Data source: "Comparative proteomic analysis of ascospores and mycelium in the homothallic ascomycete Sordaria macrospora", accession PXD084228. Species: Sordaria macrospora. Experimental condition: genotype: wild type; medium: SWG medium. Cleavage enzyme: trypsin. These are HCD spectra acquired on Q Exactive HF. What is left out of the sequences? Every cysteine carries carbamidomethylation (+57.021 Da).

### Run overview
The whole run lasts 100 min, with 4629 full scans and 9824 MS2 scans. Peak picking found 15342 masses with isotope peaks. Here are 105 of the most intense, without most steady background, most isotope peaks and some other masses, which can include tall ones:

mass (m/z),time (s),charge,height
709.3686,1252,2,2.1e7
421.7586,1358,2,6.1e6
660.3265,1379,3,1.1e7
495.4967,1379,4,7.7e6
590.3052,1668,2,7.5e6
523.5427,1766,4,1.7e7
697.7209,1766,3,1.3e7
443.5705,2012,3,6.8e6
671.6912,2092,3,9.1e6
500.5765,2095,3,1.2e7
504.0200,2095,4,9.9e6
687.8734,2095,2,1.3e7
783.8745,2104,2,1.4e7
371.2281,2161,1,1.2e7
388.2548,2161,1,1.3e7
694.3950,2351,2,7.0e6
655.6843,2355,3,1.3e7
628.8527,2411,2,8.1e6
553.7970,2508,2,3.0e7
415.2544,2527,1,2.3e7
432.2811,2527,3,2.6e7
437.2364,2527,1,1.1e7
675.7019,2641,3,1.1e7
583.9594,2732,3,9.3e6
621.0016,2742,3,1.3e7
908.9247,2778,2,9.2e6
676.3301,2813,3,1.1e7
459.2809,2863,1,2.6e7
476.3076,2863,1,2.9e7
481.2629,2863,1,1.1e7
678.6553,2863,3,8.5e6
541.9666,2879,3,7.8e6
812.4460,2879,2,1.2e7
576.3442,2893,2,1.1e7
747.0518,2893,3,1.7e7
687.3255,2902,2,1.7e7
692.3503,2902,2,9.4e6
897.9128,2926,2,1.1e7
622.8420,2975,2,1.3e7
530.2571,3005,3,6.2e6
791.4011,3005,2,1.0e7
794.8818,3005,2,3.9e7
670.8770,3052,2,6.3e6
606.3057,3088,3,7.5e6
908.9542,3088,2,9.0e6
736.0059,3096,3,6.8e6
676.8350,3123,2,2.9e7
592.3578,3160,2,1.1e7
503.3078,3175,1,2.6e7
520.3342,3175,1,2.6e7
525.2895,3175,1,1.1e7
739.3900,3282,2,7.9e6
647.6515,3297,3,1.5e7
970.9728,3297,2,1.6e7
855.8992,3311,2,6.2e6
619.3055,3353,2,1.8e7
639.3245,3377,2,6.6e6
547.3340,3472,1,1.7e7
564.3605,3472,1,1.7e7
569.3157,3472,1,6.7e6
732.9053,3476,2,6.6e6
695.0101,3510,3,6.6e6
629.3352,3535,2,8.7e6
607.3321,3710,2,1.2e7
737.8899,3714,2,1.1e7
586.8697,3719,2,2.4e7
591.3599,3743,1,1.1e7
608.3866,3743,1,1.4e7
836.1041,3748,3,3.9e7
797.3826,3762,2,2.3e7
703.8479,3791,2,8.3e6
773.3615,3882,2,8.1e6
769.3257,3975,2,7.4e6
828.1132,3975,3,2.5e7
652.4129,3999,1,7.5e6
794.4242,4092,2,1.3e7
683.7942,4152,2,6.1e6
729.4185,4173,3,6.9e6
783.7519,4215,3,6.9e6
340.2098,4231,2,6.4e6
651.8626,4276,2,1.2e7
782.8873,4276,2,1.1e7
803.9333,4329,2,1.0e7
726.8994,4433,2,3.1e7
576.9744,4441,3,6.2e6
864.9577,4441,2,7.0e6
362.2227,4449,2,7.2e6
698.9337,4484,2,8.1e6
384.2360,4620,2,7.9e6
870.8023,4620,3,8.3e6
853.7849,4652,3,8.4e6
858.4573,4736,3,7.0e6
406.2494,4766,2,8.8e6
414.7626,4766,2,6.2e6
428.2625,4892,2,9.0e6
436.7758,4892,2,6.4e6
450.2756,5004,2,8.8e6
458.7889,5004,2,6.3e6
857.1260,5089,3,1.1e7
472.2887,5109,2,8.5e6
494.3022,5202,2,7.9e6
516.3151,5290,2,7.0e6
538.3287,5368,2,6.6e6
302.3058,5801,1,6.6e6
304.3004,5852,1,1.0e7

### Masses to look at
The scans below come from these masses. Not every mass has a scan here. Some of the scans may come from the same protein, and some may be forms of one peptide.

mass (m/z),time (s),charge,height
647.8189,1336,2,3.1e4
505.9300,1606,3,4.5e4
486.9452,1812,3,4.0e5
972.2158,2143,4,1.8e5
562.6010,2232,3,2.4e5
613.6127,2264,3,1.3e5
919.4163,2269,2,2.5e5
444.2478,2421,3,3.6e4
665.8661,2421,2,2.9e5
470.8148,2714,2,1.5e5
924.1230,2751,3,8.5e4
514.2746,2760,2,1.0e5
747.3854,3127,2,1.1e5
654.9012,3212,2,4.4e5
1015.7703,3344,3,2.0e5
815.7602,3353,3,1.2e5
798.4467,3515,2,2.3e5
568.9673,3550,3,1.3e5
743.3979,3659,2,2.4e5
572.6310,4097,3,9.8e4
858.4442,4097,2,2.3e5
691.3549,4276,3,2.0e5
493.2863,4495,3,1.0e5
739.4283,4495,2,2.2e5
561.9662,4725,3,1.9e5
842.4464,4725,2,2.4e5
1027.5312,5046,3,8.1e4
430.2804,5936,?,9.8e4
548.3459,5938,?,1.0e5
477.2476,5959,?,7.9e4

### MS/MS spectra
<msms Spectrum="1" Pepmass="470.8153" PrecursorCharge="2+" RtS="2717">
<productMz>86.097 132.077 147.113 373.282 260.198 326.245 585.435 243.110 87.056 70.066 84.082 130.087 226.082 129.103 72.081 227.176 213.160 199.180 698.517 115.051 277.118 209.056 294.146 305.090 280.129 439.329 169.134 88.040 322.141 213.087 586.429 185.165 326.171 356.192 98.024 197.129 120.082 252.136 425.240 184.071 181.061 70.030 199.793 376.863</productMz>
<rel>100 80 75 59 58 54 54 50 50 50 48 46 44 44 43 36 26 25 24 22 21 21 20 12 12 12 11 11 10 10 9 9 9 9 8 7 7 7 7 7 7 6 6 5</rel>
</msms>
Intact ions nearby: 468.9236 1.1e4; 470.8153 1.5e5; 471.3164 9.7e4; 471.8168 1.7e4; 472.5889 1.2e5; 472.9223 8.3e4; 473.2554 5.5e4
Peptide: NQILVLLK
Conf.: 0.99
Matched peaks:
V immonium: 72.081
K-NH3 immonium: 84.082
L/I immonium: 86.097
a1: 87.056
y1-H2O: 129.103
y1-NH3: 130.087
y1: 147.113
LV-CO internal: 185.165
IL-CO internal: 199.180
LV internal: 213.160
b2-NH3: 226.082
IL internal: 227.176
b2: 243.110
y2: 260.198
ILV internal: 326.245
b3: 356.192
y3: 373.282
ILVL internal: 439.329
y5: 585.435
y6: 698.517

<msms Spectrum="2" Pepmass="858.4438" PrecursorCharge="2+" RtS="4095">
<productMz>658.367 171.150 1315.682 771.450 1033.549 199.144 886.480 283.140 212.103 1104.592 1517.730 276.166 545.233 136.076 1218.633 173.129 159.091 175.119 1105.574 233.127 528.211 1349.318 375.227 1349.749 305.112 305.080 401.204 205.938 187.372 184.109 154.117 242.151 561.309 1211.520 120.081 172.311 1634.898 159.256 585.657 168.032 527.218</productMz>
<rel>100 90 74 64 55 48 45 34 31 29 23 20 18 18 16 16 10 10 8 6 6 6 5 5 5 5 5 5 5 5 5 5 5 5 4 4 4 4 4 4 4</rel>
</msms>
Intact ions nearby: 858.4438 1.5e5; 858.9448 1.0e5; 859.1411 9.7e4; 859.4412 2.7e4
Peptide: VVSDPNAFDIPWVTR
Conf.: 0.99
Matched peaks:
F immonium: 120.081
W immonium: 159.091
a2: 171.150
y1: 175.119
PN-CO internal: 184.109
b2: 199.144
PN internal: 212.103
y2: 276.166
PNA internal: 283.140
b4: 401.204
PNAFD internal: 545.233
y4: 561.309
y5: 658.367
y6: 771.450
y7: 886.480
y8: 1033.549
y9: 1104.592
y10: 1218.633
y11: 1315.682
y13: 1517.730

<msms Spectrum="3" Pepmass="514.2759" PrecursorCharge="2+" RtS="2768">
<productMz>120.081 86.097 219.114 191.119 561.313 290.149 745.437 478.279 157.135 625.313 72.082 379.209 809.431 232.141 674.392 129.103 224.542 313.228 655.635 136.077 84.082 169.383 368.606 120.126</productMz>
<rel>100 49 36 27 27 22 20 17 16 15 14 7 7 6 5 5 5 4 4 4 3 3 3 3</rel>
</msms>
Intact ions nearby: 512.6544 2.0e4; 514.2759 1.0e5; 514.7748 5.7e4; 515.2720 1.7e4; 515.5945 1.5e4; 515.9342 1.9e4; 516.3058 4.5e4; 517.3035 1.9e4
Peptide: FAAIM[Oxidation]VFGR
Conf.: 0.99
Matched peaks:
V immonium: 72.082
L/I immonium: 86.097
F immonium: 120.081
a2: 191.119
b2: 219.114
y2: 232.141
b3: 290.149
y3: 379.209
y4: 478.279
y5-CH4SO: 561.313
y5: 625.313
y7-CH4SO: 745.437
y7: 809.431

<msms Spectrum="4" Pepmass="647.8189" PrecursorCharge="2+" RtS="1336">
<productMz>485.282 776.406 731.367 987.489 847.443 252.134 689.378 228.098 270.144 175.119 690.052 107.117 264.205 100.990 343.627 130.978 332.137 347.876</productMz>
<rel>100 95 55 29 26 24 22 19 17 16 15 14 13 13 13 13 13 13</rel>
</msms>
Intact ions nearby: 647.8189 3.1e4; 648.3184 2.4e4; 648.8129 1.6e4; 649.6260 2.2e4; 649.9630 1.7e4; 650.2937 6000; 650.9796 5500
Peptide: unknown

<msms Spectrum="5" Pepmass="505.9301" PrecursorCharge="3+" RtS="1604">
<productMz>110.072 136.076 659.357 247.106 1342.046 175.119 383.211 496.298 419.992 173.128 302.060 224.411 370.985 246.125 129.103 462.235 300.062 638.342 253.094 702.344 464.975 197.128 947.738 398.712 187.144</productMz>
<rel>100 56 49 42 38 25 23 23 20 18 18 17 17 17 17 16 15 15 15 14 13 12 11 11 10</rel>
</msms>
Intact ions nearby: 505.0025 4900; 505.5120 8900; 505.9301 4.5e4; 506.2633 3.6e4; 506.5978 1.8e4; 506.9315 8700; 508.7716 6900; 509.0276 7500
Peptide: QYVTLDHYIHAR
Conf.: 0.90
Matched peaks:
H immonium: 110.072
Y immonium: 136.076
y1: 175.119
DH internal: 253.094
y3: 383.211
y6^2: 398.712
y4: 496.298
y5: 659.357
b6-H2O: 702.344

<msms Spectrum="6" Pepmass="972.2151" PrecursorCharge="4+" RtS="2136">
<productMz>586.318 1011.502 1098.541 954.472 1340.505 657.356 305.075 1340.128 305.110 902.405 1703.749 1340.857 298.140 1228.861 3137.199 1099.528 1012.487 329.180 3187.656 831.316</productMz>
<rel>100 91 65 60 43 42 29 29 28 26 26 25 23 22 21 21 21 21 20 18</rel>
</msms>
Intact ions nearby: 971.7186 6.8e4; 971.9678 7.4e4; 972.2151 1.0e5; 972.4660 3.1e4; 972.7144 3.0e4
Peptide: KEGETEEVKAEETEIPAPVEM[Oxidation]QTDVSGPAEAPAAEAK with an M+2 precursor
Conf.: 0.55
Lower-ranked matches: something else - 0.45
Matched peaks:
b3-NH3: 298.140
y7^2: 329.180
y6: 586.318
y7: 657.356
b8: 902.405
y10: 954.472
y11: 1011.502
b9-H2O: 1012.487
y12: 1098.541

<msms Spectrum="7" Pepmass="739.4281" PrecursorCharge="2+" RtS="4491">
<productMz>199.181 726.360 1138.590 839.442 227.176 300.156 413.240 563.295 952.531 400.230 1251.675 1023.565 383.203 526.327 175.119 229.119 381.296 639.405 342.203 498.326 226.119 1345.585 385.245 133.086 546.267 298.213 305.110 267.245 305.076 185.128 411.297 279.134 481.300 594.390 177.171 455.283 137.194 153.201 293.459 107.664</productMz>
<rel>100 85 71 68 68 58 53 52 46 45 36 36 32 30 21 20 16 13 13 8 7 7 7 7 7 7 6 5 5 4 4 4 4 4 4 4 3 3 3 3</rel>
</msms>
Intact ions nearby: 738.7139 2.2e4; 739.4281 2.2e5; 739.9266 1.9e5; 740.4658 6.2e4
Peptide: LLIDALLYYPQR
Conf.: 0.99
Matched peaks:
y1: 175.119
AL internal: 185.128
a2: 199.181
PQ internal: 226.119
b2: 227.176
ID internal: 229.119
ALL internal: 298.213
IDA internal: 300.156
LID internal: 342.203
y3-NH3: 383.203
y3: 400.230
LIDA internal: 413.240
b4: 455.283
a5: 498.326
b5: 526.327
y4-NH3: 546.267
y4: 563.295
b6: 639.405
y5: 726.360
y6: 839.442
y7: 952.531
y8: 1023.565
y9: 1138.590
y10: 1251.675

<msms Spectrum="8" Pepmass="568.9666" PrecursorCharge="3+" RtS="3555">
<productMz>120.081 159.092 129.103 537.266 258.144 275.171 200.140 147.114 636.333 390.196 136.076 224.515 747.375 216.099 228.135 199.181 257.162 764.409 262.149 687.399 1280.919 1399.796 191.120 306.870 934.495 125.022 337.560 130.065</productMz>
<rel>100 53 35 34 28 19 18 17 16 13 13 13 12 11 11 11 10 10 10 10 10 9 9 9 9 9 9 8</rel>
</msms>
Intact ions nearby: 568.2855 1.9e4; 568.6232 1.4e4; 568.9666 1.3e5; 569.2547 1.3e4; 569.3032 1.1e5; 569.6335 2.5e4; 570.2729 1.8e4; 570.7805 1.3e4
Peptide: VNEDSILAVQVFDQK
Conf.: 0.90
Matched peaks:
F immonium: 120.081
y1-H2O: 129.103
y1: 147.114
VQ-CO internal: 200.140
VQ internal: 228.135
y2-H2O: 257.162
y2-NH3: 258.144
y2: 275.171
y3: 390.196
y4: 537.266
y5: 636.333
y6-NH3: 747.375
y8: 934.495

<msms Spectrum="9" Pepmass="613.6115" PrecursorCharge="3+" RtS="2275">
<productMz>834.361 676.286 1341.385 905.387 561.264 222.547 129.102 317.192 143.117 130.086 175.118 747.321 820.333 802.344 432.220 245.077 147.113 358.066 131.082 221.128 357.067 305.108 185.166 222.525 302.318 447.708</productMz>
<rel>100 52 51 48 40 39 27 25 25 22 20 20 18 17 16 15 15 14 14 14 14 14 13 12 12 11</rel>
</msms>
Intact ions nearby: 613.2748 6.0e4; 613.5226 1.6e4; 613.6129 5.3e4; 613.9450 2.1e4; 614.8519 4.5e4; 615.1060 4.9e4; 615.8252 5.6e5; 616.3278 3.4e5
Peptide: QFGGSVDEIASADEDAAR with an M+1 precursor
Conf.: 0.98
Matched peaks:
y1: 175.118
DE internal: 245.077
y3: 317.192
y4: 432.220
y5: 561.264
y6: 676.286
y7: 747.321
b8-H2O: 802.344
b8: 820.333
y8: 834.361
y9: 905.387

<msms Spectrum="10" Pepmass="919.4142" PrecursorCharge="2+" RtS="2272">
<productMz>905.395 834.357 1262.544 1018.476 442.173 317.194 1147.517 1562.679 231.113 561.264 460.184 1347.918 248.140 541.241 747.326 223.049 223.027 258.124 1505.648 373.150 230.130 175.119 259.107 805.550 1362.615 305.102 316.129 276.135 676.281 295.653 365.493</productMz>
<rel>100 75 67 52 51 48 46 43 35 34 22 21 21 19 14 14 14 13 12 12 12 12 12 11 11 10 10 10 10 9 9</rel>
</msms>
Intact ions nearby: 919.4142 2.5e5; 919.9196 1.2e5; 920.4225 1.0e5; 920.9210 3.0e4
Peptide: QFGGSVDEIASADEDAAR
Conf.: 0.99
Matched peaks:
y1: 175.119
a2: 248.140
b2-H2O: 258.124
b2-NH3: 259.107
b2: 276.135
b3-NH3: 316.129
y3: 317.194
b4-NH3: 373.150
b5-NH3: 460.184
y5: 561.264
y6: 676.281
y7: 747.326
y8: 834.357
y9: 905.395
y10: 1018.476
y11: 1147.517
y12: 1262.544
y15: 1505.648
y16: 1562.679

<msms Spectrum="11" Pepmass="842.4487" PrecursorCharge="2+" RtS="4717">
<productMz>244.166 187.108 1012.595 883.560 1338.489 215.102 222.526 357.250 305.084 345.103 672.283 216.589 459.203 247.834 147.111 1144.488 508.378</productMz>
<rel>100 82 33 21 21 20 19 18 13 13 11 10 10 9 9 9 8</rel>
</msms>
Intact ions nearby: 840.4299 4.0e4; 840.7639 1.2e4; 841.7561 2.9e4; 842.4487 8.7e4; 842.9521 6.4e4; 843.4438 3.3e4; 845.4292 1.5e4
Peptide: DVDDNLETIQALLPK
Conf.: 0.90
Matched peaks:
y1: 147.111
a2: 187.108
b2: 215.102
y2: 244.166
DDN internal: 345.103
y3: 357.250
b6: 672.283
y8: 883.560
y9: 1012.595

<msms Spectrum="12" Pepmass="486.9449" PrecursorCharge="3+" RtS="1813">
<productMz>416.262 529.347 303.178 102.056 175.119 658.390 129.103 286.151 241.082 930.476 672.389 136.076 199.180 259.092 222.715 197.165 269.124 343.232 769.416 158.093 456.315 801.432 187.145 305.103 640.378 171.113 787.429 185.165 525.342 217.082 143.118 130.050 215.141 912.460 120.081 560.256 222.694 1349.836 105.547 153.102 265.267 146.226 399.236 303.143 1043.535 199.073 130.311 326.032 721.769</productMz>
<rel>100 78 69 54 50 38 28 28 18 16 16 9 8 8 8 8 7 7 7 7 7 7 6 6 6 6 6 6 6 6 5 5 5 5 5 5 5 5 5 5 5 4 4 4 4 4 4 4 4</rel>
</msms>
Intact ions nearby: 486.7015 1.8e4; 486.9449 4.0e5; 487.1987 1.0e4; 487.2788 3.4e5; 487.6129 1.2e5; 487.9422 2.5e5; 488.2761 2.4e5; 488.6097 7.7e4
Peptide: KITLSEEELIQR
Conf.: 0.99
Matched peaks:
E immonium: 102.056
y1-NH3: 158.093
y1: 175.119
IT-CO internal: 187.145
SE-H2O internal: 199.073
IT internal: 215.141
SE internal: 217.082
EE-H2O internal: 241.082
EE internal: 259.092
y2-NH3: 286.151
y2: 303.178
b3: 343.232
y3-NH3: 399.236
y3: 416.262
b4: 456.315
b5-H2O: 525.342
y4: 529.347
y5-H2O: 640.378
y5: 658.390
b6: 672.389
y6-H2O: 769.416
y6: 787.429
b7: 801.432
b8-H2O: 912.460
b8: 930.476

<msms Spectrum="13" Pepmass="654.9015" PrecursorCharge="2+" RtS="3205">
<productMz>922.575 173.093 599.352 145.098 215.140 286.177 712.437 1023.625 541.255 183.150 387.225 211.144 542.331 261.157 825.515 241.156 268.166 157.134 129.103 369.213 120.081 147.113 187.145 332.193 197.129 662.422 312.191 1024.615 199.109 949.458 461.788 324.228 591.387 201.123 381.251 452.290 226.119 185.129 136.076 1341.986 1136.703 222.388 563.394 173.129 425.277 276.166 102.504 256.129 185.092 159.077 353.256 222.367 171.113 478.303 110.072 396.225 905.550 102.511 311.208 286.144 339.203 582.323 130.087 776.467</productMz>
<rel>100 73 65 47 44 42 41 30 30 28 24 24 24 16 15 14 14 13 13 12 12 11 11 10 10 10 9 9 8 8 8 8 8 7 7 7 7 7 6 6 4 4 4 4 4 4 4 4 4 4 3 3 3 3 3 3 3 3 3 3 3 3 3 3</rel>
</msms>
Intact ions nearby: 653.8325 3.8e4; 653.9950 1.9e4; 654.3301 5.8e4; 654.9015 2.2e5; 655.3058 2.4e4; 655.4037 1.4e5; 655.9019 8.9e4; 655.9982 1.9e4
Peptide: TAITPLLGPLANK
Conf.: 0.99
Matched peaks:
y1-H2O: 129.103
y1-NH3: 130.087
a2: 145.098
y1: 147.113
AI-CO internal: 157.134
LG internal: 171.113
b2: 173.093
PL-CO internal: 183.150
AI internal: 185.129
IT-CO internal: 187.145
IT-H2O internal: 197.129
TP internal: 199.109
PL internal: 211.144
IT internal: 215.140
y2: 261.157
b3-H2O: 268.166
b3: 286.177
ITP internal: 312.191
PLL internal: 324.228
y3: 332.193
GPLA internal: 339.203
b4-H2O: 369.213
PLLG internal: 381.251
b4: 387.225
PLAN internal: 396.225
ITPL internal: 425.277
y9^2: 461.788
PLLGP internal: 478.303
y5: 542.331
y6-NH3: 582.323
PLLGPL internal: 591.387
y6: 599.352
y7: 712.437
y8: 825.515
y9-NH3: 905.550
y9: 922.575
y10: 1023.625
y11: 1136.703

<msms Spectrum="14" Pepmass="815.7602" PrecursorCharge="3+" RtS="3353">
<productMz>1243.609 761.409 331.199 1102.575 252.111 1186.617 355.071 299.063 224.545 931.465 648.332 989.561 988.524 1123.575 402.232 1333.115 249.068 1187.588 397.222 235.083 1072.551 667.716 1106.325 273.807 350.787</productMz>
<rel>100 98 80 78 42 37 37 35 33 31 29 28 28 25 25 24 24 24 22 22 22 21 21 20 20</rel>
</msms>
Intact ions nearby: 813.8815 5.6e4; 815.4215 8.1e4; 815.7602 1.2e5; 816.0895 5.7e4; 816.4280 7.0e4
Peptide: NHPWLILNNVGPSAESLAEAPSK with an M+1 precursor
Conf.: 0.90
Matched peaks:
b2-NH3: 235.083
b2: 252.111
y3: 331.199
PWL internal: 397.222
y4: 402.232
b5: 648.332
b6: 761.409
y9: 931.465
b8: 988.524
b9: 1102.575
y12: 1186.617
y13: 1243.609

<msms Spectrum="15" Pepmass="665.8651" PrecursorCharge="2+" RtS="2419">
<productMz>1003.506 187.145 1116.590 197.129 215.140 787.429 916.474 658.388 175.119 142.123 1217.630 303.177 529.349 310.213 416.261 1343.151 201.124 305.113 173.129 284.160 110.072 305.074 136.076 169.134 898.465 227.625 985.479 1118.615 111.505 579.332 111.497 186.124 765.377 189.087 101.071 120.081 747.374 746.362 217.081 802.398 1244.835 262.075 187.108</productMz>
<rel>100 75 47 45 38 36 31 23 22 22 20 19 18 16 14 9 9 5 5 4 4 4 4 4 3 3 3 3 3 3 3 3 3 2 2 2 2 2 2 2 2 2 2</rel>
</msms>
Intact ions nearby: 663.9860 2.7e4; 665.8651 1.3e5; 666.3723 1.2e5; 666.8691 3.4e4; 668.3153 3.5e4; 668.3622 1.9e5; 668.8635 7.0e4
Compared with scan 12, this peptide measures about 128.10 Da lighter. Shared peaks include that scan's y1, y2, y3, y4, y5 and y6. Moved by the same mass: that scan's b3 to 215.140 (b2 here).
Peptide: ITLSEEELIQR
Conf.: 0.99
Matched peaks:
Q immonium: 101.071
LS-CO internal: 173.129
y1: 175.119
a2: 187.145
SE-CO internal: 189.087
b2-H2O: 197.129
LS internal: 201.124
b2: 215.140
SE internal: 217.081
y2: 303.177
b3-H2O: 310.213
y3: 416.261
y4: 529.349
y5: 658.388
y6: 787.429
y7-H2O: 898.465
y7: 916.474
y8: 1003.506
y9: 1116.590
y10: 1217.630

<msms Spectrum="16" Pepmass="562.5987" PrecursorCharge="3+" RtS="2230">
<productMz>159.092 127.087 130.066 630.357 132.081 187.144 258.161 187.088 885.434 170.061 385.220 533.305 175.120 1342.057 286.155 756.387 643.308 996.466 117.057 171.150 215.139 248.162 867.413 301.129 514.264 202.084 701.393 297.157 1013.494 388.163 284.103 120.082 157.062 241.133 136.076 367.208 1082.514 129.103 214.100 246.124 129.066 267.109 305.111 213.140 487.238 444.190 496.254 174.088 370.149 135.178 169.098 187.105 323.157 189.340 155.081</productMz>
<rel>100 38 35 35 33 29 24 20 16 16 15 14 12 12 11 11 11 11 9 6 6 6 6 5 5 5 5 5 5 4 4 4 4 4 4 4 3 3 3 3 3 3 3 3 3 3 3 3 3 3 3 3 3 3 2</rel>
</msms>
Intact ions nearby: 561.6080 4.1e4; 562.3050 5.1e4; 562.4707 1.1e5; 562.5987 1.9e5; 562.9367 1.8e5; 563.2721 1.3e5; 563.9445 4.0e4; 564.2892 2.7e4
Peptide: VWNSWQEIEEHTK
Conf.: 0.90
Matched peaks:
y1-H2O: 129.103
W immonium: 159.092
y2: 248.162
a2: 258.161
b2: 286.155
y3-H2O: 367.208
y3: 385.220
WNS internal: 388.163
WQE internal: 444.190
b4: 487.238
y4-H2O: 496.254
y4: 514.264
y5: 643.308
y6: 756.387
y7: 885.434
y8-NH3: 996.466
y8: 1013.494

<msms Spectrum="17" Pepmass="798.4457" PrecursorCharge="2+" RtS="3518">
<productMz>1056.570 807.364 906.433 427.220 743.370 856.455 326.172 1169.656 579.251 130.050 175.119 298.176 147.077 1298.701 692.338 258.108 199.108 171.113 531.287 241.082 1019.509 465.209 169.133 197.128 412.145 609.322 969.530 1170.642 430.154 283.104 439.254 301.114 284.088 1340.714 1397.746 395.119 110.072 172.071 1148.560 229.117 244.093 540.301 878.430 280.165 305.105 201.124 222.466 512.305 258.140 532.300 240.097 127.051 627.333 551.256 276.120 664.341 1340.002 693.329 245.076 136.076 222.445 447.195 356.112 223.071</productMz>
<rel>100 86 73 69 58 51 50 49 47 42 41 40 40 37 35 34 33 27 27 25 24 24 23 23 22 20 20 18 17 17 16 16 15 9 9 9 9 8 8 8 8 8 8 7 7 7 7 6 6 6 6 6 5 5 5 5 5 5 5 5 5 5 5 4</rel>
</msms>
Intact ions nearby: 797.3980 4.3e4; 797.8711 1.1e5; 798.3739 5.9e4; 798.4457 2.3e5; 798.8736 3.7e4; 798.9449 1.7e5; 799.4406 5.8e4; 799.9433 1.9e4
Peptide: TPVEISILPDQIDR
Conf.: 0.90
Matched peaks:
PV-CO internal: 169.133
a2: 171.113
y1: 175.119
PV internal: 197.128
b2: 199.108
IS internal: 201.124
VE internal: 229.117
DQ internal: 244.093
b3-H2O: 280.165
b3: 298.176
PVE internal: 326.172
b4: 427.220
PVEI internal: 439.254
a5: 512.305
y4: 531.287
b5: 540.301
b6-H2O: 609.322
b6: 627.333
y6: 743.370
y7: 856.455
y8: 969.530
y9: 1056.570
y10: 1169.656
y11: 1298.701

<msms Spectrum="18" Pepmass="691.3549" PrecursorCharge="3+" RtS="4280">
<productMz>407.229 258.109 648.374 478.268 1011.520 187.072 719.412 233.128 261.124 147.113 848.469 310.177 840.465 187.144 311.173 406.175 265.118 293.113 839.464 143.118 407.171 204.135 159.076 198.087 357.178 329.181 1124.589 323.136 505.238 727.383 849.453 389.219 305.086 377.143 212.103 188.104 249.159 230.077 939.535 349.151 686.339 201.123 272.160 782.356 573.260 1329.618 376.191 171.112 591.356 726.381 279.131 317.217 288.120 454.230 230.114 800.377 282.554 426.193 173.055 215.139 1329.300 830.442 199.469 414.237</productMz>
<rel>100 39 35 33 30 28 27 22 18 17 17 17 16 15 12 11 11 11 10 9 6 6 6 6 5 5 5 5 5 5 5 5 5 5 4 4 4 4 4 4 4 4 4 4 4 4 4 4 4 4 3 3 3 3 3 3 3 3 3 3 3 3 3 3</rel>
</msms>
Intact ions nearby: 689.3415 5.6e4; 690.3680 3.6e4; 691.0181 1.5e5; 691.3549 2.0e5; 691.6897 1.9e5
Peptide: no confident match

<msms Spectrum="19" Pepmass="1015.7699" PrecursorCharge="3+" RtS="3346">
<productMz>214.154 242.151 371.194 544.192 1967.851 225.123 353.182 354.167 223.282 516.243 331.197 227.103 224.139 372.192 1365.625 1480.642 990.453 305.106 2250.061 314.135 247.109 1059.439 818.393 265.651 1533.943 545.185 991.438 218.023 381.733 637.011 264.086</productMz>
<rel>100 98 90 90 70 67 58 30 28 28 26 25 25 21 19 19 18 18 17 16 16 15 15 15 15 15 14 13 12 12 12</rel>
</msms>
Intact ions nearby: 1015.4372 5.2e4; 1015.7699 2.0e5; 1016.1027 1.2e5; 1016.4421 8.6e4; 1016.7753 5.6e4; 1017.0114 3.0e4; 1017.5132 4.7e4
Peptide: QLEYPESDDPNEFDLFDGDREQEEK with an M+1 precursor
Conf.: 0.85
Lower-ranked matches: QLEYPESDDPN[Deamidated]EFDLFDGDREQEEK - 0.05
Matched peaks (first sequence):
a2: 214.154
b2-H2O: 224.139
b2-NH3: 225.123
PE internal: 227.103
b2: 242.151
PES internal: 314.135
b3-H2O: 353.182
b3-NH3: 354.167
b3: 371.194
b4-H2O: 516.243
y6: 818.393
y8: 990.453
b9-H2O: 1059.439
y11: 1365.625
y12: 1480.642
y16: 1967.851

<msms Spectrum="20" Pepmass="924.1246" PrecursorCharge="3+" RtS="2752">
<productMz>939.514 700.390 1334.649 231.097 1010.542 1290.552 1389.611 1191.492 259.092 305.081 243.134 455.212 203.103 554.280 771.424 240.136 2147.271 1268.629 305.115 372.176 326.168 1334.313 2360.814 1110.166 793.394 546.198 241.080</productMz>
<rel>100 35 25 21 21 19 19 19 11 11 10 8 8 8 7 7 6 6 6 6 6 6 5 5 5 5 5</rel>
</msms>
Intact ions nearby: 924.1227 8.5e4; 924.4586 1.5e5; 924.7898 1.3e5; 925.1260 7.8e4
Peptide: TEADEATKTEDVVIEEAPAAPVEEVK
Conf.: 0.90
Matched peaks:
a2: 203.103
b2: 231.097
EE-H2O internal: 241.080
IE internal: 243.134
EE internal: 259.092
PVE internal: 326.168
IEE internal: 372.176
PVEE internal: 455.212
b5: 546.198
PVEEV internal: 554.280
y6: 700.390
y7: 771.424
y9: 939.514
y10: 1010.542
b11: 1191.492
y12: 1268.629
b12: 1290.552
b13: 1389.611

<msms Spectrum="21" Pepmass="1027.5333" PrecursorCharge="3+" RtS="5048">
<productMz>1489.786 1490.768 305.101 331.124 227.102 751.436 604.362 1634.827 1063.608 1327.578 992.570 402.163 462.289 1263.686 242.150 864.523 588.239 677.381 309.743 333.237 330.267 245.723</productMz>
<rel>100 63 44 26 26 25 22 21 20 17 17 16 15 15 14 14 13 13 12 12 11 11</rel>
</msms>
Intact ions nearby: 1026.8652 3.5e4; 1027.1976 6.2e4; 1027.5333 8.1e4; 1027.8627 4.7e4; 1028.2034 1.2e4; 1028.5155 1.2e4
Peptide: SNEAWTTTISILQGSPEAEAQLFAATTLK with an M+2 precursor
Conf.: 0.90
Matched peaks:
PE internal: 227.102
LQ internal: 242.150
b3: 331.124
b4: 402.163
y4: 462.289
b5: 588.239
y6: 604.362
y7: 751.436
y8: 864.523
y9: 992.570
y10: 1063.608
y12: 1263.686
y14: 1489.786

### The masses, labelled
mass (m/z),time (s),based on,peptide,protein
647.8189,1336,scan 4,unknown,-
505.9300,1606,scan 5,QYVTLDHYIHAR,Importin N-terminal domain-containing protein (A0A8S8ZHG6)
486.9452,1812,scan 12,KITLSEEELIQR,Importin N-terminal domain-containing protein (A0A8S8ZHG6)
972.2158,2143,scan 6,KEGETEEVKAEETEIPAPVEM[Oxidation]QTDVSGPAEAPAAEAK with an M+2 precursor (uncertain),"SAM-dependent MTase RsmB/NOP-type domain-containing protein (A0A8S9A375), if the peptide is right"
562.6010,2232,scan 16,VWNSWQEIEEHTK,SAM-dependent MTase RsmB/NOP-type domain-containing protein (A0A8S9A375)
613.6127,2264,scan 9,QFGGSVDEIASADEDAAR with an M+1 precursor,SAM-dependent MTase RsmB/NOP-type domain-containing protein (A0A8S9A375)
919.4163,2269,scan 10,QFGGSVDEIASADEDAAR,SAM-dependent MTase RsmB/NOP-type domain-containing protein (A0A8S9A375)
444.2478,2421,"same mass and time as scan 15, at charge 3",ITLSEEELIQR,Importin N-terminal domain-containing protein (A0A8S8ZHG6)
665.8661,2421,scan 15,ITLSEEELIQR,Importin N-terminal domain-containing protein (A0A8S8ZHG6)
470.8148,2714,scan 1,NQILVLLK,Importin N-terminal domain-containing protein (A0A8S8ZHG6)
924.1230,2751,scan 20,TEADEATKTEDVVIEEAPAAPVEEVK,SAM-dependent MTase RsmB/NOP-type domain-containing protein (A0A8S9A375)
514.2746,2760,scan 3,FAAIM[Oxidation]VFGR,Importin N-terminal domain-containing protein (A0A8S8ZHG6)
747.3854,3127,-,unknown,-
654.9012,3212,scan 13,TAITPLLGPLANK,Importin N-terminal domain-containing protein (A0A8S8ZHG6)
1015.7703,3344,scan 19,QLEYPESDDPNEFDLFDGDREQEEK with an M+1 precursor,Importin N-terminal domain-containing protein (A0A8S8ZHG6)
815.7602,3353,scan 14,NHPWLILNNVGPSAESLAEAPSK with an M+1 precursor,Protein arginine N-methyltransferase (A0A8S8ZTB2)
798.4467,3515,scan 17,TPVEISILPDQIDR,Protein arginine N-methyltransferase (A0A8S8ZTB2)
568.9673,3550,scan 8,VNEDSILAVQVFDQK,E3 ubiquitin-protein ligase (A0A8S8ZZX6)
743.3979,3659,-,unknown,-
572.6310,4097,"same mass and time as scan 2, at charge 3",VVSDPNAFDIPWVTR,Protein arginine N-methyltransferase (A0A8S8ZTB2)
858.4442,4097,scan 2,VVSDPNAFDIPWVTR,Protein arginine N-methyltransferase (A0A8S8ZTB2)
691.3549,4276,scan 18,unknown,-
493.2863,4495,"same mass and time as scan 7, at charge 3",LLIDALLYYPQR,Importin N-terminal domain-containing protein (A0A8S8ZHG6)
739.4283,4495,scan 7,LLIDALLYYPQR,Importin N-terminal domain-containing protein (A0A8S8ZHG6)
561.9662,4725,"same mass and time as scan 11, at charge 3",DVDDNLETIQALLPK,Importin N-terminal domain-containing protein (A0A8S8ZHG6)
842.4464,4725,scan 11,DVDDNLETIQALLPK,Importin N-terminal domain-containing protein (A0A8S8ZHG6)
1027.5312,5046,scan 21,SNEAWTTTISILQGSPEAEAQLFAATTLK with an M+2 precursor,Importin N-terminal domain-containing protein (A0A8S8ZHG6)
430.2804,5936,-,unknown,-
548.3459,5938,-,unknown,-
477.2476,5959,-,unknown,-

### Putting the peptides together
- Scans 1, 3, 5, 7, 11, 12, 13, 15, 19 and 21: 10 peptides of Importin N-terminal domain-containing protein (SMACR_00993, A0A8S8ZHG6). These scans cover residues 43-71, 92-99, 163-174, 257-271, 348-359, 376-400, 495-503, 692-704 and 776-787 of its 972 residues.
- Scans 2, 14 and 17: 3 peptides of Protein arginine N-methyltransferase (SMACR_02353, A0A8S8ZTB2). These scans cover residues 311-333, 590-604 and 703-716 of its 792 residues.
- Scans 9, 10, 16 and 20: 3 peptides of SAM-dependent MTase RsmB/NOP-type domain-containing protein (SMACR_01688, A0A8S9A375). These scans cover residues 243-260, 442-454 and 545-570 of its 895 residues. Scan 6 may belong here too.